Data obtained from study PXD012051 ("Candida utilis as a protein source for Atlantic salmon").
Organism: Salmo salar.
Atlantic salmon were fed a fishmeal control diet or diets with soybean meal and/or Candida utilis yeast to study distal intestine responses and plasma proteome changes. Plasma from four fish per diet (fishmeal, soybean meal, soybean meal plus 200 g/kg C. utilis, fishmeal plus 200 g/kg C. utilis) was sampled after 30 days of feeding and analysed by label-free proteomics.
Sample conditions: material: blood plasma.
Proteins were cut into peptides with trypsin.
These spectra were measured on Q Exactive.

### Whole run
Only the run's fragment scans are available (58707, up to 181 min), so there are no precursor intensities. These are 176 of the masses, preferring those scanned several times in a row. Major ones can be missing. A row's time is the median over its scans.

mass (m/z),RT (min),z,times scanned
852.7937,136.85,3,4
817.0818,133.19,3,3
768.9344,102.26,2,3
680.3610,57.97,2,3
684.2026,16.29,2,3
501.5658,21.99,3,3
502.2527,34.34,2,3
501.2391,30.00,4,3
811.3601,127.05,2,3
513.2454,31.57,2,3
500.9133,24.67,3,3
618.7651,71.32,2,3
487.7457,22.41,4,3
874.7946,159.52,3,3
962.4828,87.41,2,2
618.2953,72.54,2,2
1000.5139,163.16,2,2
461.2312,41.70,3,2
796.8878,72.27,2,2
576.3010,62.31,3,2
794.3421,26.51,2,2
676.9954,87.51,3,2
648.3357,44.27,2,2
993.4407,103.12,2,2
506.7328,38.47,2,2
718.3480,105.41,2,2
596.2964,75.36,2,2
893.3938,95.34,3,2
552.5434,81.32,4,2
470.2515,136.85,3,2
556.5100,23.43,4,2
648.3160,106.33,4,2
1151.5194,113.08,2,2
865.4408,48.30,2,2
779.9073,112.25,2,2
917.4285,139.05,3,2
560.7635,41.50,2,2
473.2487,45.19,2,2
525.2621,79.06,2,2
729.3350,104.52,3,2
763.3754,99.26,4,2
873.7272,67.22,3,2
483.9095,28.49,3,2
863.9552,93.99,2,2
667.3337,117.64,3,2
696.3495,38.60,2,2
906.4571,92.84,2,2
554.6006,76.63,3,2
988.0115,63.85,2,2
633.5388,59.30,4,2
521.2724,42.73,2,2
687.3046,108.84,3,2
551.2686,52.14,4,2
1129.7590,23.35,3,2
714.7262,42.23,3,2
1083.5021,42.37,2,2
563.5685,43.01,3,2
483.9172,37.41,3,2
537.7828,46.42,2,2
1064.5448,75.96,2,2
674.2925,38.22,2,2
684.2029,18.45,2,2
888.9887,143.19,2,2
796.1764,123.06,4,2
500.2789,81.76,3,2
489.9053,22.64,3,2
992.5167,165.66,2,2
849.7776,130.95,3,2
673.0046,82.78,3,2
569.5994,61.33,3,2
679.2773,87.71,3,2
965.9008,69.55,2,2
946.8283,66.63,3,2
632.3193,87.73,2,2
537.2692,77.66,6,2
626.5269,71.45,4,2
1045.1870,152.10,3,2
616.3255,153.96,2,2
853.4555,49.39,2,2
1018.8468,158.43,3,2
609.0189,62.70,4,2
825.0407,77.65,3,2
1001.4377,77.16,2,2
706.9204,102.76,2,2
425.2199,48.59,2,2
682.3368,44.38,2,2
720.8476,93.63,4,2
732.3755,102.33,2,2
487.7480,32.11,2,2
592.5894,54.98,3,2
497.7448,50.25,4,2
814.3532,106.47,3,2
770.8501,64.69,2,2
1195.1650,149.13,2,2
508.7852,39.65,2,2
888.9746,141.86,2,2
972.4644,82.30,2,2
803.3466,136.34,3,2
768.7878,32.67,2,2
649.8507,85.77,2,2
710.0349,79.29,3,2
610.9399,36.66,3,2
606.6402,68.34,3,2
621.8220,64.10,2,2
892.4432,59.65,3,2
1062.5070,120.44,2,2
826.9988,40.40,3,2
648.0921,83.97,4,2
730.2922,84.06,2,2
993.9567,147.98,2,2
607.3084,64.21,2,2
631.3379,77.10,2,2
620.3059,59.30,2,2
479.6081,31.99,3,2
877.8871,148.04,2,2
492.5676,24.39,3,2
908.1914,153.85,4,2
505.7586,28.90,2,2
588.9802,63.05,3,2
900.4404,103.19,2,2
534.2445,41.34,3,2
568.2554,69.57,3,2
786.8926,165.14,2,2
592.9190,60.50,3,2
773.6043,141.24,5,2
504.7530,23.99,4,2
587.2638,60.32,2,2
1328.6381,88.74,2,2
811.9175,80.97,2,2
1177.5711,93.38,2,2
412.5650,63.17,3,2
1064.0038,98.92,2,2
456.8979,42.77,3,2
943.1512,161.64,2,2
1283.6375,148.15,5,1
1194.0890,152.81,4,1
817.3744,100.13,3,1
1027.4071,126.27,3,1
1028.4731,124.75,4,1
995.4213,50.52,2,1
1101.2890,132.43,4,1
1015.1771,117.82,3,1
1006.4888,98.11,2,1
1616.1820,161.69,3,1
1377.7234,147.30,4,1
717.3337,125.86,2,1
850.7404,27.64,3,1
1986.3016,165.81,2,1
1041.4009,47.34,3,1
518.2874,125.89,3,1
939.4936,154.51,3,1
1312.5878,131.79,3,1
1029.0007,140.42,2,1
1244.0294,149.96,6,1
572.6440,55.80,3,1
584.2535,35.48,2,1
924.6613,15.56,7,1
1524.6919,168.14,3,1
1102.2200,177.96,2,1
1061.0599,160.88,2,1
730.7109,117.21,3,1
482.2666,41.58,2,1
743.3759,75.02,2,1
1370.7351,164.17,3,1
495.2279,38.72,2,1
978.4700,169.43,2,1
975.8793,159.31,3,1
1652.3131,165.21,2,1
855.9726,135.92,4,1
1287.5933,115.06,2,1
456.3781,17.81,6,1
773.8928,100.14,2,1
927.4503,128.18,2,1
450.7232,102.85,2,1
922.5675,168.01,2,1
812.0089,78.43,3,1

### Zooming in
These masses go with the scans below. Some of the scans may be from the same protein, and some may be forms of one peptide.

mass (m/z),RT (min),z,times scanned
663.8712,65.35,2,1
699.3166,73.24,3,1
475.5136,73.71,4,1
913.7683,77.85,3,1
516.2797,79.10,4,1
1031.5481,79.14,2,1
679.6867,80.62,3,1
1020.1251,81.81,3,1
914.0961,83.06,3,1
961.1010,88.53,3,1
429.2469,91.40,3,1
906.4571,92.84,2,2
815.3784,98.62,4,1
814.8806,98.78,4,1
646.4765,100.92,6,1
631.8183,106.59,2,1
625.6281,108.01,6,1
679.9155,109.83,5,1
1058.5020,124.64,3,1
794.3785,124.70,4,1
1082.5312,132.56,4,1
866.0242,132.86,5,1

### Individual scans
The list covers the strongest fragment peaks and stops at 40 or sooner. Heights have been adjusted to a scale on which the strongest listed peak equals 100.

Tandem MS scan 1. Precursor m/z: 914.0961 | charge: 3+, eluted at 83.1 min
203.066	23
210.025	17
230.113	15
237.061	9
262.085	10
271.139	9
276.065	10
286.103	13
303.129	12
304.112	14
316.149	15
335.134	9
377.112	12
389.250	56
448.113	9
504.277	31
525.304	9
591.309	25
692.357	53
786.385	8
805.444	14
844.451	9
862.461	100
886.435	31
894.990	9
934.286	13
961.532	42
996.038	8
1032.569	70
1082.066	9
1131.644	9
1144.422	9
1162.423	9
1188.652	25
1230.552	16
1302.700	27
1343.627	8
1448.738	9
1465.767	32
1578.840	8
Proposed sequence: SDTC[Carbamidomethyl]DGDSGGPLLYNGVAVGITSN[Deamidated]GGKK
Match probability: 95%
Also possible: none
Source protein: trypsin (LOC101448046, M4V2E4)
Labelled peaks:
203.066	23 = b2
210.025	17 = ?
230.113	15 = ?
237.061	9 = ?
262.085	10 = TC[Carbamidomethyl] internal
271.139	9 = NGV internal
276.065	10 = C[Carbamidomethyl]D internal
286.103	13 = b3-H2O
303.129	12 = ?
304.112	14 = b3
316.149	15 = ?
335.134	9 = YNG internal
377.112	12 = DTC[Carbamidomethyl] internal
389.250	56 = y4
448.113	9 = C[Carbamidomethyl]DGD internal
504.277	31 = y5
525.304	9 = ?
591.309	25 = y6
692.357	53 = y7
786.385	8 = ?
805.444	14 = y8
844.451	9 = y9-H2O
862.461	100 = y9
886.435	31 = ?
894.990	9 = y18 2+
934.286	13 = b10-H2O
961.532	42 = y10
996.038	8 = ?
1032.569	70 = y11
1082.066	9 = ?
1131.644	9 = y12
1144.422	9 = b12-H2O
1162.423	9 = b12
1188.652	25 = y13
1230.552	16 = ?
1302.700	27 = y14
1343.627	8 = ?
1448.738	9 = y15-NH3
1465.767	32 = y15
1578.840	8 = y16

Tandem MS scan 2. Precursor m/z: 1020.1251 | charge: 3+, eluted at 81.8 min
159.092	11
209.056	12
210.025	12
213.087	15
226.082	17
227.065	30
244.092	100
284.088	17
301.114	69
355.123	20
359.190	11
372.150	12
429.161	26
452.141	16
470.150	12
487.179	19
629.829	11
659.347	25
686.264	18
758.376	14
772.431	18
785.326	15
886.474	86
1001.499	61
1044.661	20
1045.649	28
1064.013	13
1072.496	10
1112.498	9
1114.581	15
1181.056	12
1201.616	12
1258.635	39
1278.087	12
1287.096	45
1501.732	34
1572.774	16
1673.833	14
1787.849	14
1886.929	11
Proposed sequence: DQGADPDTDQEVNTAGWGSLN[Deamidated]NLGSRPDK
Match probability: 95%
Also possible: DQGADPDTDQEVNTAGWGSLNN[Deamidated]LGSRPDK 5%
The site of the modification is ambiguous.
Source protein: trypsin (LOC101448046, M4V2E4)
Labelled peaks, taking the likeliest candidate:
159.092	11 = Imm-W
209.056	12 = ?
210.025	12 = ?
213.087	15 = DP internal
226.082	17 = b2-H2O
227.065	30 = b2-NH3
244.092	100 = b2
284.088	17 = b3-NH3
301.114	69 = b3
355.123	20 = b4-NH3
359.190	11 = y3
372.150	12 = b4
429.161	26 = DPDT internal
452.141	16 = ?
470.150	12 = b5-NH3
487.179	19 = b5
629.829	11 = ?
659.347	25 = y6
686.264	18 = PDTDQE internal
758.376	14 = ?
772.431	18 = y7
785.326	15 = ?
886.474	86 = y8
1001.499	61 = y9
1044.661	20 = ?
1045.649	28 = ?
1064.013	13 = y20-NH3 2+
1072.496	10 = ?
1112.498	9 = ?
1114.581	15 = y10
1181.056	12 = ?
1201.616	12 = y11
1258.635	39 = y12
1278.087	12 = y24-NH3 2+
1287.096	45 = ?
1501.732	34 = y14
1572.774	16 = y15
1673.833	14 = y16
1787.849	14 = y17
1886.929	11 = y18

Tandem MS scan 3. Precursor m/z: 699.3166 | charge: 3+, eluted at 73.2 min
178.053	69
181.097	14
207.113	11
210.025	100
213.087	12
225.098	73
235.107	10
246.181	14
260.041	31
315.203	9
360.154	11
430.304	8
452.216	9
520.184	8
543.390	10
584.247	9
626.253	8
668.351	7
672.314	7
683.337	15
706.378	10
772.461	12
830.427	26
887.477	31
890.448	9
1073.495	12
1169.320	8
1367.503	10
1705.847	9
Proposed sequence: SHPDFC[Carbamidomethyl]TSNYDNDIALVK
Match probability: 90%
Also possible: none
Source protein: trypsin (LOC101448046, M4V2E4)
Labelled peaks:
178.053	69 = ?
181.097	14 = ?
207.113	11 = ?
210.025	100 = ?
213.087	12 = ?
225.098	73 = b2
235.107	10 = ?
246.181	14 = y2
260.041	31 = ?
315.203	9 = ?
360.154	11 = PDF internal
430.304	8 = y4
452.216	9 = ?
520.184	8 = PDFC[Carbamidomethyl] internal
543.390	10 = y5
584.247	9 = b5
626.253	8 = ?
668.351	7 = ?
672.314	7 = ?
683.337	15 = ?
706.378	10 = ?
772.461	12 = y7
830.427	26 = ?
887.477	31 = y8
890.448	9 = ?
1073.495	12 = ?
1169.320	8 = ?
1367.503	10 = ?
1705.847	9 = ?

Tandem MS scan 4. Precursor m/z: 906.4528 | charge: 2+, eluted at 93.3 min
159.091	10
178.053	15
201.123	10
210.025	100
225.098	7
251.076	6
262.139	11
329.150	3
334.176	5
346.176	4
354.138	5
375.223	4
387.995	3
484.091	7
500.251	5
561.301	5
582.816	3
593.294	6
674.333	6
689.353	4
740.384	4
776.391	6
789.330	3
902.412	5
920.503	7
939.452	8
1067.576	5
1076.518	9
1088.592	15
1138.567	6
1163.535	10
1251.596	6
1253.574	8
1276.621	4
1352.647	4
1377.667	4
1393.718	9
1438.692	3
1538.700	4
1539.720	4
Proposed sequence: GLYTTISHYSQWIDK
Match probability: 99%
Also possible: none
Source protein: trypsin (LOC101448046, M4V2E4)
Labelled peaks:
159.091	10 = Imm-W
178.053	15 = ?
201.123	10 = ?
210.025	100 = ?
225.098	7 = ?
251.076	6 = ?
262.139	11 = y2
329.150	3 = ?
334.176	5 = b3
346.176	4 = ?
354.138	5 = ?
375.223	4 = y3
387.995	3 = ?
484.091	7 = ?
500.251	5 = ?
561.301	5 = y4
582.816	3 = ?
593.294	6 = ?
674.333	6 = ?
689.353	4 = y5
740.384	4 = ?
776.391	6 = y6
789.330	3 = ?
902.412	5 = ?
920.503	7 = ?
939.452	8 = y7
1067.576	5 = ?
1076.518	9 = y8
1088.592	15 = ?
1138.567	6 = ?
1163.535	10 = y9
1251.596	6 = b11
1253.574	8 = ?
1276.621	4 = y10
1352.647	4 = ?
1377.667	4 = y11
1393.718	9 = ?
1438.692	3 = ?
1538.700	4 = ?
1539.720	4 = ?

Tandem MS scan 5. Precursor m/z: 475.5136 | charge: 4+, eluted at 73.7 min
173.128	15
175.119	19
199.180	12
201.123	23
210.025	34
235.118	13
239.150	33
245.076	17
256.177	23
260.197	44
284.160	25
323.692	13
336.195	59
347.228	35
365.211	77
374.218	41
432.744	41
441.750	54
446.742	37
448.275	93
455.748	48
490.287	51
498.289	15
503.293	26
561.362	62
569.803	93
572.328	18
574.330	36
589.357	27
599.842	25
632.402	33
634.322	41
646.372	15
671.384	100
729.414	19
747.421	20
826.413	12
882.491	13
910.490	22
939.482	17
Proposed sequence: VRPHVGTYLDEAITSIK
Match probability: 99%
Also possible: none
Source protein: Apolipoprotein A-II (LOC106605687, A0A1S3RYP1)
Labelled peaks:
173.128	15 = SI-CO internal
175.119	19 = ?
199.180	12 = ?
201.123	23 = SI internal
210.025	34 = ?
235.118	13 = PH internal
239.150	33 = b2-NH3
245.076	17 = DE internal
256.177	23 = b2
260.197	44 = y2
284.160	25 = ?
323.692	13 = b6 2+
336.195	59 = ?
347.228	35 = y3
365.211	77 = b7-H2O 2+
374.218	41 = b7 2+
432.744	41 = ?
441.750	54 = ?
446.742	37 = b8-H2O 2+
448.275	93 = y4
455.748	48 = b8 2+
490.287	51 = b4
498.289	15 = ?
503.293	26 = ?
561.362	62 = y5
569.803	93 = b10 2+
572.328	18 = b5-NH3
574.330	36 = ?
589.357	27 = b5
599.842	25 = ?
632.402	33 = y6
634.322	41 = b11 2+
646.372	15 = b6
671.384	100 = ?
729.414	19 = b7-H2O
747.421	20 = b7
826.413	12 = ?
882.491	13 = a8
910.490	22 = b8
939.482	17 = ?

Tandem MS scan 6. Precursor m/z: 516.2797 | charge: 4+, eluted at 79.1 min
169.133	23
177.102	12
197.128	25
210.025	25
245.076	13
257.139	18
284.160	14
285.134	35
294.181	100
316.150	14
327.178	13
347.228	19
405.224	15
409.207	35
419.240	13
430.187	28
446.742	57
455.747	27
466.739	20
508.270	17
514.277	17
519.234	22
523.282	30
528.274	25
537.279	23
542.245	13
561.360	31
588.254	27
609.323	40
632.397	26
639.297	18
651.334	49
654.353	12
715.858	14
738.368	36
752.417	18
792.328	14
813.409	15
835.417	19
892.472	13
Compared with scan 5, this peptide measures about 163.06 Da heavier. The peaks in common include scan 5's y3, y5 and y6. Shifted by that mass, divided by the ion's charge: that scan's b2 to 419.24 (b3 here), b5 to 752.42 (b6 here), b6 2+ to 405.22 (b7 2+ here), b7 2+ to 455.75 (b8 2+ here), b8 2+ to 537.28 (b9 2+ here).
Proposed sequence: YVRPHVGTYLDEAITSIK
Match probability: 99%
Also possible: none
Source protein: Apolipoprotein A-II (LOC106605687, A0A1S3RYP1)
Labelled peaks:
169.133	23 = ?
177.102	12 = ?
197.128	25 = ?
210.025	25 = ?
245.076	13 = ?
257.139	18 = ?
284.160	14 = ?
285.134	35 = ?
294.181	100 = ?
316.150	14 = ?
327.178	13 = b5 2+
347.228	19 = y3
405.224	15 = b7 2+
409.207	35 = ?
419.240	13 = b3
430.187	28 = ?
446.742	57 = b8-H2O 2+
455.747	27 = b8 2+
466.739	20 = ?
508.270	17 = ?
514.277	17 = ?
519.234	22 = ?
523.282	30 = ?
528.274	25 = b9-H2O 2+
537.279	23 = b9 2+
542.245	13 = ?
561.360	31 = y5
588.254	27 = ?
609.323	40 = ?
632.397	26 = y6
639.297	18 = ?
651.334	49 = b11 2+
654.353	12 = ?
715.858	14 = b12 2+
738.368	36 = ?
752.417	18 = b6
792.328	14 = ?
813.409	15 = ?
835.417	19 = ?
892.472	13 = b8-H2O

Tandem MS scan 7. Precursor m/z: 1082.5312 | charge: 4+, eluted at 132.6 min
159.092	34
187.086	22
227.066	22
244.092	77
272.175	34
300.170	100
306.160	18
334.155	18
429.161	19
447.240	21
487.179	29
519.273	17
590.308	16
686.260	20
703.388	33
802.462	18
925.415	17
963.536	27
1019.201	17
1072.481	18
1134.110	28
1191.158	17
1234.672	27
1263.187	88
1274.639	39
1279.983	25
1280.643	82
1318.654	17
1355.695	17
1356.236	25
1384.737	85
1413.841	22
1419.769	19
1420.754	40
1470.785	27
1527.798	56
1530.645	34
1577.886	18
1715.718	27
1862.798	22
Proposed sequence: DQGADPDTDQEVNTAGWGSLN[Deamidated]NLGSRPDKLQELVIAVMNR picked at isotope +2
Match probability: 45%
Also possible: DQGADPDTDQEVNTAGWGSLNN[Deamidated]LGSRPDKLQELVIAVMNR picked at isotope +2 40%
Source protein: trypsin (LOC101448046, M4V2E4)
Labelled peaks, taking the likeliest candidate:
159.092	34 = Imm-W
187.086	22 = ?
227.066	22 = b2-NH3
244.092	77 = b2
272.175	34 = ?
300.170	100 = ?
306.160	18 = ?
334.155	18 = ?
429.161	19 = DPDT internal
447.240	21 = ?
487.179	29 = b5
519.273	17 = y4
590.308	16 = y5
686.260	20 = ?
703.388	33 = y6
802.462	18 = y7
925.415	17 = ?
963.536	27 = y17 2+
1019.201	17 = ?
1072.481	18 = ?
1134.110	28 = ?
1191.158	17 = y21 2+
1234.672	27 = y22 2+
1263.187	88 = y23 2+
1274.639	39 = ?
1279.983	25 = ?
1280.643	82 = ?
1318.654	17 = y36 3+
1355.695	17 = ?
1356.236	25 = y24 2+
1384.737	85 = y25 2+
1413.841	22 = y12
1419.769	19 = ?
1420.754	40 = ?
1470.785	27 = y27 2+
1527.798	56 = y28 2+
1530.645	34 = ?
1577.886	18 = ?
1715.718	27 = ?
1862.798	22 = ?

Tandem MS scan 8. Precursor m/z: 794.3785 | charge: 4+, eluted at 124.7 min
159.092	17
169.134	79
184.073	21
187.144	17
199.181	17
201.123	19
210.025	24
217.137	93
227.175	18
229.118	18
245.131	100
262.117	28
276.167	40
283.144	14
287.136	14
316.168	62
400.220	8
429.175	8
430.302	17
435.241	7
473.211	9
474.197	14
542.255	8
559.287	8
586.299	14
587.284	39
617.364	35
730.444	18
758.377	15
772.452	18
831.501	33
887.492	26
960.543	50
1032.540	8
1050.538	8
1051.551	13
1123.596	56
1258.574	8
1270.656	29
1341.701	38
Proposed sequence: QTFNIVEVFSHPDFC[Carbamidomethyl]TSNYDNDIALVK picked at isotope +1
Match probability: 60%
Also possible: none
Source protein: trypsin (LOC101448046, M4V2E4), if the peptide is right
Labelled peaks:
159.092	17 = ?
169.134	79 = ?
184.073	21 = ?
187.144	17 = ?
199.181	17 = ?
201.123	19 = ?
210.025	24 = ?
217.137	93 = ?
227.175	18 = ?
229.118	18 = ?
245.131	100 = ?
262.117	28 = ?
276.167	40 = ?
283.144	14 = ?
287.136	14 = ?
316.168	62 = ?
400.220	8 = ?
429.175	8 = ?
430.302	17 = y4
435.241	7 = y8-H2O 2+
473.211	9 = b4-H2O
474.197	14 = b4-NH3
542.255	8 = ?
559.287	8 = ?
586.299	14 = b5-H2O
587.284	39 = b5-NH3
617.364	35 = ?
730.444	18 = ?
758.377	15 = ?
772.452	18 = y7
831.501	33 = ?
887.492	26 = y8
960.543	50 = ?
1032.540	8 = y9-H2O
1050.538	8 = y9
1051.551	13 = ?
1123.596	56 = ?
1258.574	8 = ?
1270.656	29 = ?
1341.701	38 = ?

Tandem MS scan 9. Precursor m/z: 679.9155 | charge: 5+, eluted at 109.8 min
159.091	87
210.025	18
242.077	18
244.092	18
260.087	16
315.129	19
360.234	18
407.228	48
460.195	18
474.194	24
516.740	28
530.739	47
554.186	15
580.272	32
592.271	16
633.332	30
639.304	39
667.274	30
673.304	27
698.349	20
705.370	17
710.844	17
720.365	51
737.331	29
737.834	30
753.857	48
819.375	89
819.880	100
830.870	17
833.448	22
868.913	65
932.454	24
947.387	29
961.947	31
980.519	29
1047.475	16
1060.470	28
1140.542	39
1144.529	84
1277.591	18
Proposed sequence: MKHEC[Carbamidomethyl]GGFLVADQWVMSAAHC[Carbamidomethyl]FLSGSEGRK
Match probability: 99%
Also possible: none
Source protein: trypsin (LOC101448046, M4V2E4)
Labelled peaks:
159.091	87 = Imm-W
210.025	18 = ?
242.077	18 = ?
244.092	18 = DQ internal
260.087	16 = ?
315.129	19 = ADQ internal
360.234	18 = y3
407.228	48 = ?
460.195	18 = ?
474.194	24 = b8 2+
516.740	28 = ?
530.739	47 = b9 2+
554.186	15 = ?
580.272	32 = b10 2+
592.271	16 = ?
633.332	30 = y6
639.304	39 = y11 2+
667.274	30 = ?
673.304	27 = b12 2+
698.349	20 = ?
705.370	17 = ?
710.844	17 = ?
720.365	51 = y7
737.331	29 = b13 2+
737.834	30 = b13 2+ isotope
753.857	48 = y14 2+
819.375	89 = y15 2+
819.880	100 = y15 2+ isotope
830.870	17 = ?
833.448	22 = y8
868.913	65 = y16 2+
932.454	24 = ?
947.387	29 = b8
961.947	31 = y17 2+
980.519	29 = y9
1047.475	16 = ?
1060.470	28 = b9
1140.542	39 = y10
1144.529	84 = ?
1277.591	18 = y11

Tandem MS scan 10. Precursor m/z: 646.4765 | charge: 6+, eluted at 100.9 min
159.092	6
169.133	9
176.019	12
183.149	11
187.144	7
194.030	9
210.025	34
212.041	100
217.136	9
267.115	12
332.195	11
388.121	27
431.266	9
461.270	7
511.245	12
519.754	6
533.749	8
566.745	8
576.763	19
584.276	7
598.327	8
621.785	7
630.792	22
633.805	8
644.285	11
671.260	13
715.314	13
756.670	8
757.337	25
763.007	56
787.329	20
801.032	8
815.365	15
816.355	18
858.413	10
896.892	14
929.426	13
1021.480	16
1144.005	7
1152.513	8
Proposed sequence: C[Carbamidomethyl]LRPC[Carbamidomethyl]EIHTFDAEYHLQDLPLIMYMEHGEKK
Match probability: 90%
Also possible: none
Source protein: Coagulation factor XIII B chain isoform X1 (LOC106560552, A0ABM3CBD8)
Labelled peaks:
159.092	6 = ?
169.133	9 = ?
176.019	12 = ?
183.149	11 = ?
187.144	7 = ?
194.030	9 = ?
210.025	34 = ?
212.041	100 = ?
217.136	9 = ?
267.115	12 = ?
332.195	11 = ?
388.121	27 = ?
431.266	9 = ?
461.270	7 = y4
511.245	12 = y8 2+
519.754	6 = ?
533.749	8 = b8 2+
566.745	8 = ?
576.763	19 = y9 2+
584.276	7 = b9 2+
598.327	8 = y5
621.785	7 = ?
630.792	22 = ?
633.805	8 = ?
644.285	11 = ?
671.260	13 = ?
715.314	13 = b11 2+
756.670	8 = ?
757.337	25 = ?
763.007	56 = ?
787.329	20 = ?
801.032	8 = ?
815.365	15 = b13 2+
816.355	18 = b6
858.413	10 = y7
896.892	14 = b14 2+
929.426	13 = b7
1021.480	16 = y8
1144.005	7 = ?
1152.513	8 = y9

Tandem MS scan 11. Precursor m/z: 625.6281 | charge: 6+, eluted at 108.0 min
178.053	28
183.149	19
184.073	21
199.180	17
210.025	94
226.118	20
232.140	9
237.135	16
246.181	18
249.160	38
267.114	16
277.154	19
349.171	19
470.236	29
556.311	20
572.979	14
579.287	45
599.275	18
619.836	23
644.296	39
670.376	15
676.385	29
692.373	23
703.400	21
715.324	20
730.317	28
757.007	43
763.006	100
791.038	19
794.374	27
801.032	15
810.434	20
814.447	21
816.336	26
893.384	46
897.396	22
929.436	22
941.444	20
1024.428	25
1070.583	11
Proposed sequence: C[Carbamidomethyl]LRPC[Carbamidomethyl]EIHTFDAEYHLQDLPLIMYMEHGEK picked at isotope +3
Match probability: 85%
Also possible: none
Source protein: Coagulation factor XIII B chain isoform X1 (LOC106560552, A0ABM3CBD8)
Labelled peaks:
178.053	28 = ?
183.149	19 = ?
184.073	21 = ?
199.180	17 = ?
210.025	94 = ?
226.118	20 = ?
232.140	9 = ?
237.135	16 = ?
246.181	18 = ?
249.160	38 = ?
267.114	16 = ?
277.154	19 = ?
349.171	19 = ?
470.236	29 = y4
556.311	20 = ?
572.979	14 = ?
579.287	45 = ?
599.275	18 = y5
619.836	23 = ?
644.296	39 = ?
670.376	15 = ?
676.385	29 = ?
692.373	23 = ?
703.400	21 = ?
715.324	20 = b11 2+
730.317	28 = y6
757.007	43 = ?
763.006	100 = ?
791.038	19 = ?
794.374	27 = ?
801.032	15 = ?
810.434	20 = ?
814.447	21 = ?
816.336	26 = b6
893.384	46 = y7
897.396	22 = ?
929.436	22 = b7
941.444	20 = ?
1024.428	25 = y8
1070.583	11 = ?

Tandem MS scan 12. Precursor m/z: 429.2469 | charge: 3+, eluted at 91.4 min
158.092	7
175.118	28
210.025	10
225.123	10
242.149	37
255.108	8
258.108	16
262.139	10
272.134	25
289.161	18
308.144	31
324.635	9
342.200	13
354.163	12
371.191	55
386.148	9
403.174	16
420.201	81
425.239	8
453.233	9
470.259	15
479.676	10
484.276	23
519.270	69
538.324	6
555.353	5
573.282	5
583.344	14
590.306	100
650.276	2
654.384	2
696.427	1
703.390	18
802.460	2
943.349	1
Proposed sequence: LQELVIAVMNR
Match probability: 99%
Also possible: none
Source protein: trypsin (LOC101448046, M4V2E4)
Labelled peaks:
158.092	7 = y1-NH3
175.118	28 = y1
210.025	10 = ?
225.123	10 = b2-NH3
242.149	37 = b2
255.108	8 = ?
258.108	16 = QE internal
262.139	10 = ?
272.134	25 = y2-NH3
289.161	18 = y2
308.144	31 = ?
324.635	9 = ?
342.200	13 = ELV internal
354.163	12 = b3-NH3
371.191	55 = b3
386.148	9 = ?
403.174	16 = y3-NH3
420.201	81 = y3
425.239	8 = ?
453.233	9 = ?
470.259	15 = QELV internal
479.676	10 = ?
484.276	23 = b4
519.270	69 = y4
538.324	6 = ?
555.353	5 = a5
573.282	5 = y5-NH3
583.344	14 = b5
590.306	100 = y5
650.276	2 = ?
654.384	2 = ?
696.427	1 = b6
703.390	18 = y6
802.460	2 = y7
943.349	1 = ?

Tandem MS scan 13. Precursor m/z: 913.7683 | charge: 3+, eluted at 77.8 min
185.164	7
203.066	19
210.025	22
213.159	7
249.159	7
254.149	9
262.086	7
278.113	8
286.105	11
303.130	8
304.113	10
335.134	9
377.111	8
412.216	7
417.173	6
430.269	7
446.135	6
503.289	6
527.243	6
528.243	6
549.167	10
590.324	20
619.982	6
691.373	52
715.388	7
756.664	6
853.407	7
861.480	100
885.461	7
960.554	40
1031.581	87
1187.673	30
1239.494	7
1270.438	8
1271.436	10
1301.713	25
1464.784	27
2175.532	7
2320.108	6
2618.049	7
Relative to scan 1, this peptide measures about 0.98 Da lighter. Recurring here: scan 1's b2 and b3. Moved by the same mass: that scan's y5 to 503.29, y6 to 590.32, y7 to 691.37, y9 to 861.48, y10 to 960.55.
Proposed sequence: SDTC[Carbamidomethyl]DGDSGGPLLYNGVAVGITSNGGKK
Match probability: 90%
Also possible: none
Source protein: trypsin (LOC101448046, M4V2E4)
Labelled peaks:
185.164	7 = ?
203.066	19 = b2
210.025	22 = ?
213.159	7 = ?
249.159	7 = ?
254.149	9 = ?
262.086	7 = TC[Carbamidomethyl] internal
278.113	8 = YN internal
286.105	11 = b3-H2O
303.130	8 = TSN internal
304.113	10 = b3
335.134	9 = YNG internal
377.111	8 = DTC[Carbamidomethyl] internal
412.216	7 = ?
417.173	6 = ?
430.269	7 = ?
446.135	6 = b4-H2O
503.289	6 = y5
527.243	6 = ?
528.243	6 = ?
549.167	10 = ?
590.324	20 = y6
619.982	6 = ?
691.373	52 = y7
715.388	7 = ?
756.664	6 = ?
853.407	7 = ?
861.480	100 = y9
885.461	7 = ?
960.554	40 = y10
1031.581	87 = y11
1187.673	30 = y13
1239.494	7 = ?
1270.438	8 = ?
1271.436	10 = ?
1301.713	25 = y14
1464.784	27 = y15
2175.532	7 = ?
2320.108	6 = ?
2618.049	7 = ?

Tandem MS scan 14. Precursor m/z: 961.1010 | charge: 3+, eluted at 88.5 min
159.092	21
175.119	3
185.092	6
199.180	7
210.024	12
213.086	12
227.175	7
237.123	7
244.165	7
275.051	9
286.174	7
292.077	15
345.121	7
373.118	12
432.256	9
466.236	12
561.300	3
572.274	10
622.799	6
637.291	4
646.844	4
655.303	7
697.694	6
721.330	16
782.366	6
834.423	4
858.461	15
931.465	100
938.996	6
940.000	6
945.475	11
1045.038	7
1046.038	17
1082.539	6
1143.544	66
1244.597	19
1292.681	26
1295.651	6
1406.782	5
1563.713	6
Proposed sequence: TTNAQGVATC[Carbamidomethyl]TSDGSWTPDPLC[Carbamidomethyl]EGSIR
Match probability: 90%
Also possible: none
Source protein: Coagulation factor XIII B chain isoform X1 (LOC106560552, A0ABM3CBD8)
Labelled peaks:
159.092	21 = Imm-W
175.119	3 = y1
185.092	6 = b2-H2O
199.180	7 = ?
210.024	12 = ?
213.086	12 = PD internal
227.175	7 = ?
237.123	7 = ?
244.165	7 = ?
275.051	9 = ?
286.174	7 = ?
292.077	15 = ?
345.121	7 = ?
373.118	12 = ?
432.256	9 = y4
466.236	12 = y8 2+
561.300	3 = y5
572.274	10 = y10 2+
622.799	6 = y11 2+
637.291	4 = ?
646.844	4 = ?
655.303	7 = b7-NH3
697.694	6 = ?
721.330	16 = y6
782.366	6 = ?
834.423	4 = ?
858.461	15 = ?
931.465	100 = y8
938.996	6 = ?
940.000	6 = ?
945.475	11 = ?
1045.038	7 = ?
1046.038	17 = ?
1082.539	6 = ?
1143.544	66 = y10
1244.597	19 = y11
1292.681	26 = ?
1295.651	6 = ?
1406.782	5 = ?
1563.713	6 = ?

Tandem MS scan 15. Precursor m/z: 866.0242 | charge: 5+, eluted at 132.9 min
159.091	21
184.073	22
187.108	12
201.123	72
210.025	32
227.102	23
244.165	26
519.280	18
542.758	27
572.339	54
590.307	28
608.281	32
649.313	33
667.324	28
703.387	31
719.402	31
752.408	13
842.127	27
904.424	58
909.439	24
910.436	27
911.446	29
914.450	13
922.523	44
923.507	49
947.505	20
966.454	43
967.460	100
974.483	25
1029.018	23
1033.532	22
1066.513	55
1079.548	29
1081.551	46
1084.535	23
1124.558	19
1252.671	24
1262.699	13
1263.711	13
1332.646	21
Proposed sequence: DQGADPDTDQEVNTAGWGSLNNLGSRPDKLQELVIAVMNR picked at isotope +2
Match probability: 45%
Also possible: DQGADPDTDQEVN[Deamidated]TAGWGSLNNLGSRPDKLQELVIAVMNR picked at isotope +1 5%
A deamidated peptide is hard to tell from a heavier isotope of the unmodified one.
Source protein: trypsin (LOC101448046, M4V2E4), if the peptide is right
Labelled peaks, taking the likeliest candidate:
159.091	21 = Imm-W
184.073	22 = ?
187.108	12 = ?
201.123	72 = ?
210.025	32 = ?
227.102	23 = ?
244.165	26 = ?
519.280	18 = y4
542.758	27 = ?
572.339	54 = ?
590.307	28 = y5
608.281	32 = ?
649.313	33 = ?
667.324	28 = ?
703.387	31 = y6
719.402	31 = ?
752.408	13 = ?
842.127	27 = y23 3+
904.424	58 = ?
909.439	24 = ?
910.436	27 = ?
911.446	29 = ?
914.450	13 = ?
922.523	44 = ?
923.507	49 = ?
947.505	20 = ?
966.454	43 = ?
967.460	100 = ?
974.483	25 = ?
1029.018	23 = ?
1033.532	22 = ?
1066.513	55 = ?
1079.548	29 = ?
1081.551	46 = ?
1084.535	23 = ?
1124.558	19 = ?
1252.671	24 = ?
1262.699	13 = y23 2+
1263.711	13 = ?
1332.646	21 = ?

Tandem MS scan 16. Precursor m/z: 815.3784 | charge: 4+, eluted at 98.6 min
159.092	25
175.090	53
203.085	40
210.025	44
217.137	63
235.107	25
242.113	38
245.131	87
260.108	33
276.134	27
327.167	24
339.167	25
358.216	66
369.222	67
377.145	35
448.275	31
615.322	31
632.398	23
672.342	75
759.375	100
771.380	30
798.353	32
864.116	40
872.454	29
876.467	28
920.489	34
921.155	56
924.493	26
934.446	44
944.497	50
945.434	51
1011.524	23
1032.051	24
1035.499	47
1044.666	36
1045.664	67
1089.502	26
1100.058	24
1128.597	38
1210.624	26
Proposed sequence: MLLIPDRETYEN[Deamidated]GDQIDYGC[Carbamidomethyl]LSGPNTGAR picked at isotope +2
Match probability: 85%
Also possible: none
Source protein: Coagulation factor XIII B chain isoform X1 (LOC106560552, A0ABM3CBD8)
Labelled peaks:
159.092	25 = ?
175.090	53 = ?
203.085	40 = ?
210.025	44 = ?
217.137	63 = a2
235.107	25 = ?
242.113	38 = SGP internal
245.131	87 = b2
260.108	33 = ?
276.134	27 = ?
327.167	24 = ?
339.167	25 = ?
358.216	66 = b3
369.222	67 = ?
377.145	35 = ?
448.275	31 = ?
615.322	31 = y6
632.398	23 = ?
672.342	75 = y7
759.375	100 = y8
771.380	30 = ?
798.353	32 = ?
864.116	40 = ?
872.454	29 = y9
876.467	28 = ?
920.489	34 = ?
921.155	56 = ?
924.493	26 = ?
934.446	44 = ?
944.497	50 = ?
945.434	51 = b16 2+
1011.524	23 = ?
1032.051	24 = ?
1035.499	47 = ?
1044.666	36 = ?
1045.664	67 = ?
1089.502	26 = y11
1100.058	24 = ?
1128.597	38 = ?
1210.624	26 = ?

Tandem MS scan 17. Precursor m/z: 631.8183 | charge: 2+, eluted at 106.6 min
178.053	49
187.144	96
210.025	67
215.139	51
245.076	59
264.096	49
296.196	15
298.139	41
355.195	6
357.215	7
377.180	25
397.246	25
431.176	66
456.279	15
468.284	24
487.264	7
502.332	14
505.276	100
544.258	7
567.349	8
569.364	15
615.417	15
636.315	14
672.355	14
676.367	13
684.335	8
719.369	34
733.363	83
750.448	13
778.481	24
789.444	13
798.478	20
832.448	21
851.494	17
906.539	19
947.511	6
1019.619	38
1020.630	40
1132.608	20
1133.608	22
Proposed sequence: [Carbamyl]-GYLDKVLPAED
Match probability: 35%
Also possible: none
Source protein: Apolipoprotein A-II (LOC106605687, A0A1S3RYP1), if the peptide is right
Labelled peaks:
178.053	49 = ?
187.144	96 = ?
210.025	67 = ?
215.139	51 = ?
245.076	59 = y2-H2O
264.096	49 = b2
296.196	15 = ?
298.139	41 = PAE internal
355.195	6 = ?
357.215	7 = ?
377.180	25 = b3
397.246	25 = ?
431.176	66 = y4
456.279	15 = LDKV internal
468.284	24 = ?
487.264	7 = ?
502.332	14 = ?
505.276	100 = ?
544.258	7 = y5
567.349	8 = ?
569.364	15 = ?
615.417	15 = ?
636.315	14 = ?
672.355	14 = ?
676.367	13 = ?
684.335	8 = ?
719.369	34 = b6
733.363	83 = ?
750.448	13 = ?
778.481	24 = ?
789.444	13 = ?
798.478	20 = ?
832.448	21 = b7
851.494	17 = ?
906.539	19 = ?
947.511	6 = ?
1019.619	38 = ?
1020.630	40 = ?
1132.608	20 = ?
1133.608	22 = ?

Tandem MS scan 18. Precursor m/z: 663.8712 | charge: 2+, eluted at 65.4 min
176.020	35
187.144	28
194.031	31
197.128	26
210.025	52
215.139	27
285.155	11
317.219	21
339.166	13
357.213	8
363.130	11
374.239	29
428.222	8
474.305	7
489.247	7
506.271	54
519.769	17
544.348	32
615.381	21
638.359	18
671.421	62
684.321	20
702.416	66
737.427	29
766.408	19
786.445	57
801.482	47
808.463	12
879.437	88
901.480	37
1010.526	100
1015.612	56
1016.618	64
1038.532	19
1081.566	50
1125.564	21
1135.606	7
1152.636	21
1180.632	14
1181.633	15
Proposed sequence: [Carbamyl]-LDRPIVASDAVK
Match probability: 30%
Also possible: none
Source protein: trypsin (LOC101448046, M4V2E4), if the peptide is right
Labelled peaks:
176.020	35 = ?
187.144	28 = ?
194.031	31 = ?
197.128	26 = ?
210.025	52 = ?
215.139	27 = ?
285.155	11 = ?
317.219	21 = y3
339.166	13 = ?
357.213	8 = ?
363.130	11 = ?
374.239	29 = ?
428.222	8 = b3
474.305	7 = ?
489.247	7 = ?
506.271	54 = ?
519.769	17 = ?
544.348	32 = ?
615.381	21 = ?
638.359	18 = b5
671.421	62 = ?
684.321	20 = ?
702.416	66 = ?
737.427	29 = b6
766.408	19 = ?
786.445	57 = ?
801.482	47 = ?
808.463	12 = b7
879.437	88 = ?
901.480	37 = ?
1010.526	100 = b9
1015.612	56 = ?
1016.618	64 = ?
1038.532	19 = ?
1081.566	50 = b10
1125.564	21 = ?
1135.606	7 = ?
1152.636	21 = y11-H2O
1180.632	14 = b11
1181.633	15 = b11 isotope

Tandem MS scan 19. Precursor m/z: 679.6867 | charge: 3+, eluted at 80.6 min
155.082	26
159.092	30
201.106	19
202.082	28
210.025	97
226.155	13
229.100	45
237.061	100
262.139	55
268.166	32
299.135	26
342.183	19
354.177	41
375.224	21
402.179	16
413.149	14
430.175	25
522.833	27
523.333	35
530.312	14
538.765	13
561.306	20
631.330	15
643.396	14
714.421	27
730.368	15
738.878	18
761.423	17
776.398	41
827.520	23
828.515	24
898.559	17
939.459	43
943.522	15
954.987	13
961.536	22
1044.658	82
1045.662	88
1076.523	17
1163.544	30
Against scan 4, the neutral mass is about 225.15 Da heavier. Recurring here: that scan's y2, y3, y4, y6, y7, y8 and y9.
Proposed sequence: KPGLYTTISHYSQWIDK
Match probability: 99%
Also possible: none
Source protein: trypsin (LOC101448046, M4V2E4)
Labelled peaks:
155.082	26 = ?
159.092	30 = Imm-W
201.106	19 = ?
202.082	28 = ?
210.025	97 = ?
226.155	13 = b2
229.100	45 = ?
237.061	100 = ?
262.139	55 = y2
268.166	32 = PGL internal
299.135	26 = ?
342.183	19 = ?
354.177	41 = ?
375.224	21 = y3
402.179	16 = SQW internal
413.149	14 = ?
430.175	25 = ?
522.833	27 = ?
523.333	35 = ?
530.312	14 = ?
538.765	13 = y8 2+
561.306	20 = y4
631.330	15 = b11 2+
643.396	14 = ?
714.421	27 = ?
730.368	15 = b13-NH3 2+
738.878	18 = b13 2+
761.423	17 = b7
776.398	41 = y6
827.520	23 = ?
828.515	24 = ?
898.559	17 = ?
939.459	43 = y7
943.522	15 = b9-H2O
954.987	13 = y16 2+
961.536	22 = b9
1044.658	82 = ?
1045.662	88 = ?
1076.523	17 = y8
1163.544	30 = y9

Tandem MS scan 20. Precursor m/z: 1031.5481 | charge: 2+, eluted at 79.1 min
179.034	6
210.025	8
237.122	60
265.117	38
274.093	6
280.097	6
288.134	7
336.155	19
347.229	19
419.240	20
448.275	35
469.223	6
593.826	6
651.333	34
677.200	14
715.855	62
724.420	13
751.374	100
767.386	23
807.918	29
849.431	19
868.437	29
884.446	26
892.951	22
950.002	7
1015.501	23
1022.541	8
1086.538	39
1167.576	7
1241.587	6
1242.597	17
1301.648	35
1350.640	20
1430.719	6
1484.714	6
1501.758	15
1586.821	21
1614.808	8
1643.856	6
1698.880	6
Same neutral mass as scan 6, at another charge and at about the same time. Recurring here: that scan's b3, b11 2+, b12 2+ and y3.
Proposed sequence: YVRPHVGTYLDEAITSIK
Match probability: 90%
Also possible: none
Source protein: Apolipoprotein A-II (LOC106605687, A0A1S3RYP1)
Labelled peaks:
179.034	6 = ?
210.025	8 = ?
237.122	60 = TY-CO internal
265.117	38 = TY internal
274.093	6 = ?
280.097	6 = ?
288.134	7 = ?
336.155	19 = ?
347.229	19 = y3
419.240	20 = b3
448.275	35 = y4
469.223	6 = ?
593.826	6 = b10 2+
651.333	34 = b11 2+
677.200	14 = ?
715.855	62 = b12 2+
724.420	13 = ?
751.374	100 = b13 2+
767.386	23 = ?
807.918	29 = b14 2+
849.431	19 = b15-H2O 2+
868.437	29 = ?
884.446	26 = ?
892.951	22 = b16-H2O 2+
950.002	7 = y17 2+
1015.501	23 = ?
1022.541	8 = precursor-H2O 2+
1086.538	39 = ?
1167.576	7 = ?
1241.587	6 = ?
1242.597	17 = ?
1301.648	35 = b11
1350.640	20 = ?
1430.719	6 = b12
1484.714	6 = b13-NH3
1501.758	15 = b13
1586.821	21 = a14
1614.808	8 = b14
1643.856	6 = y15
1698.880	6 = ?

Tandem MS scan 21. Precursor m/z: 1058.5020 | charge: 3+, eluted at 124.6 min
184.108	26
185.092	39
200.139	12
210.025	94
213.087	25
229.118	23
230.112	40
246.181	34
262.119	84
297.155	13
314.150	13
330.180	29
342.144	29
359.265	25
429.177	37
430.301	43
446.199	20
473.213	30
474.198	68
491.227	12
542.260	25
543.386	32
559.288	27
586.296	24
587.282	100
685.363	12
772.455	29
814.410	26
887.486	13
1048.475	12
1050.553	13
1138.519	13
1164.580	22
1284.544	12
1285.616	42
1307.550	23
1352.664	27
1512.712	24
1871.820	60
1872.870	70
Relative to scan 3, this peptide measures about 1077.56 Da heavier. Shared peaks include that scan's y2, y4, y5, y7 and y8.
Proposed sequence: QTFNIVEVFSHPDFC[Carbamidomethyl]TSNYDNDIALVK
Match probability: 99%
Also possible: none
Source protein: trypsin (LOC101448046, M4V2E4)
Labelled peaks:
184.108	26 = ?
185.092	39 = ?
200.139	12 = ?
210.025	94 = ?
213.087	25 = b2-NH3
229.118	23 = VE internal
230.112	40 = b2
246.181	34 = y2
262.119	84 = FN internal
297.155	13 = ?
314.150	13 = ?
330.180	29 = ?
342.144	29 = ?
359.265	25 = y3
429.177	37 = ?
430.301	43 = y4
446.199	20 = ?
473.213	30 = b4-H2O
474.198	68 = b4-NH3
491.227	12 = b4
542.260	25 = ?
543.386	32 = y5
559.288	27 = ?
586.296	24 = b5-H2O
587.282	100 = b5-NH3
685.363	12 = b6-H2O
772.455	29 = y7
814.410	26 = b7-H2O
887.486	13 = y8
1048.475	12 = y18 2+
1050.553	13 = y9
1138.519	13 = ?
1164.580	22 = y10
1284.544	12 = ?
1285.616	42 = y22 2+
1307.550	23 = b22-NH3 2+
1352.664	27 = y12
1512.712	24 = y13
1871.820	60 = y16
1872.870	70 = ?

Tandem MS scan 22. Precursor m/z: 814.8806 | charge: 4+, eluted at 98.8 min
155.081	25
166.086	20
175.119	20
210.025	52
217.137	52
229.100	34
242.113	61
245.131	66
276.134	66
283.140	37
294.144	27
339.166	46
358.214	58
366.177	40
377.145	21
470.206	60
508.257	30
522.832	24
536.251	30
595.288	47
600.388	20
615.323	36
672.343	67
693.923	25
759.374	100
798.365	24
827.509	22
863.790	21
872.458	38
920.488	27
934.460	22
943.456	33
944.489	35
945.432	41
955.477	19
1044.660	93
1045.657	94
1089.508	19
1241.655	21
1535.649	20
Proposed sequence: MLLIPDRETYENGDQIDYGC[Carbamidomethyl]LSGPNTGAR picked at isotope +1
Match probability: 50%
Also possible: MLLIPDRETYEN[Deamidated]GDQIDYGC[Carbamidomethyl]LSGPNTGAR 40%
A deamidated peptide is hard to tell from a heavier isotope of the unmodified one.
Source protein: Coagulation factor XIII B chain isoform X1 (LOC106560552, A0ABM3CBD8)
Labelled peaks, taking the likeliest candidate:
155.081	25 = ?
166.086	20 = ?
175.119	20 = y1
210.025	52 = ?
217.137	52 = a2
229.100	34 = ?
242.113	61 = SGP internal
245.131	66 = b2
276.134	66 = ?
283.140	37 = ?
294.144	27 = ?
339.166	46 = ?
358.214	58 = b3
366.177	40 = ?
377.145	21 = ?
470.206	60 = ?
508.257	30 = ?
522.832	24 = ?
536.251	30 = y11-H2O 2+
595.288	47 = ?
600.388	20 = ?
615.323	36 = y6
672.343	67 = y7
693.923	25 = ?
759.374	100 = y8
798.365	24 = ?
827.509	22 = ?
863.790	21 = ?
872.458	38 = y9
920.488	27 = ?
934.460	22 = ?
943.456	33 = ?
944.489	35 = ?
945.432	41 = ?
955.477	19 = ?
1044.660	93 = ?
1045.657	94 = ?
1089.508	19 = y11
1241.655	21 = ?
1535.649	20 = ?

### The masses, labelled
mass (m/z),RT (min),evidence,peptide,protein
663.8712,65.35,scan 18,[Carbamyl]-LDRPIVASDAVK (only a guess),"trypsin (M4V2E4), if the peptide is right"
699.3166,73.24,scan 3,SHPDFC[Carbamidomethyl]TSNYDNDIALVK,trypsin (M4V2E4)
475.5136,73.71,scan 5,VRPHVGTYLDEAITSIK,Apolipoprotein A-II (A0A1S3RYP1)
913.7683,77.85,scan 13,SDTC[Carbamidomethyl]DGDSGGPLLYNGVAVGITSNGGKK,trypsin (M4V2E4)
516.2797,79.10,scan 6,YVRPHVGTYLDEAITSIK,Apolipoprotein A-II (A0A1S3RYP1)
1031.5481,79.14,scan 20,YVRPHVGTYLDEAITSIK,Apolipoprotein A-II (A0A1S3RYP1)
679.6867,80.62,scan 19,KPGLYTTISHYSQWIDK,trypsin (M4V2E4)
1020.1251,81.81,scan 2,DQGADPDTDQEVNTAGWGSLN[Deamidated]NLGSRPDK (site uncertain),trypsin (M4V2E4)
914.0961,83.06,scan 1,SDTC[Carbamidomethyl]DGDSGGPLLYNGVAVGITSN[Deamidated]GGKK,trypsin (M4V2E4)
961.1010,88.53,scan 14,TTNAQGVATC[Carbamidomethyl]TSDGSWTPDPLC[Carbamidomethyl]EGSIR,Coagulation factor XIII B chain isoform X1 (A0ABM3CBD8)
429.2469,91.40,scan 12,LQELVIAVMNR,trypsin (M4V2E4)
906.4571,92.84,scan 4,GLYTTISHYSQWIDK,trypsin (M4V2E4)
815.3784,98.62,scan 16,MLLIPDRETYEN[Deamidated]GDQIDYGC[Carbamidomethyl]LSGPNTGAR picked at isotope +2,Coagulation factor XIII B chain isoform X1 (A0ABM3CBD8)
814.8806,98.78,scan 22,MLLIPDRETYENGDQIDYGC[Carbamidomethyl]LSGPNTGAR picked at isotope +1 (uncertain),Coagulation factor XIII B chain isoform X1 (A0ABM3CBD8)
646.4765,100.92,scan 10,C[Carbamidomethyl]LRPC[Carbamidomethyl]EIHTFDAEYHLQDLPLIMYMEHGEKK,Coagulation factor XIII B chain isoform X1 (A0ABM3CBD8)
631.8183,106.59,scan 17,[Carbamyl]-GYLDKVLPAED (only a guess),"Apolipoprotein A-II (A0A1S3RYP1), if the peptide is right"
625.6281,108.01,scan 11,C[Carbamidomethyl]LRPC[Carbamidomethyl]EIHTFDAEYHLQDLPLIMYMEHGEK picked at isotope +3,Coagulation factor XIII B chain isoform X1 (A0ABM3CBD8)
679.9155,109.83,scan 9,MKHEC[Carbamidomethyl]GGFLVADQWVMSAAHC[Carbamidomethyl]FLSGSEGRK,trypsin (M4V2E4)
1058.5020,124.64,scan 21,QTFNIVEVFSHPDFC[Carbamidomethyl]TSNYDNDIALVK,trypsin (M4V2E4)
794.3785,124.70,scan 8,QTFNIVEVFSHPDFC[Carbamidomethyl]TSNYDNDIALVK picked at isotope +1 (uncertain),"trypsin (M4V2E4), if the peptide is right"
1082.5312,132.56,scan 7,DQGADPDTDQEVNTAGWGSLN[Deamidated]NLGSRPDKLQELVIAVMNR picked at isotope +2 (uncertain),trypsin (M4V2E4)
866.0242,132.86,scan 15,DQGADPDTDQEVNTAGWGSLNNLGSRPDKLQELVIAVMNR picked at isotope +2 (only a guess),"trypsin (M4V2E4), if the peptide is right"

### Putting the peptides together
- Scans 1, 2, 3, 4, 7, 9, 12, 13, 19 and 21: 9 peptides of trypsin (LOC101448046, M4V2E4). These scans cover residues 12-41, 57-83, 102-141, 166-193 and 199-215 of its 219 residues. Scans 8, 15 and 18 may belong here too.
- Scans 5, 6 and 20: 2 peptides of Apolipoprotein A-II (LOC106605687, A0A1S3RYP1). These scans cover residues 157-174 of its 185 residues. Scan 17 may belong here too.
- Scans 10, 11, 14, 16 and 22: 4 peptides of Coagulation factor XIII B chain isoform X1 (LOC106560552, A0ABM3CBD8). These scans cover residues 99-127, 201-231 and 372-398 of its 484 residues.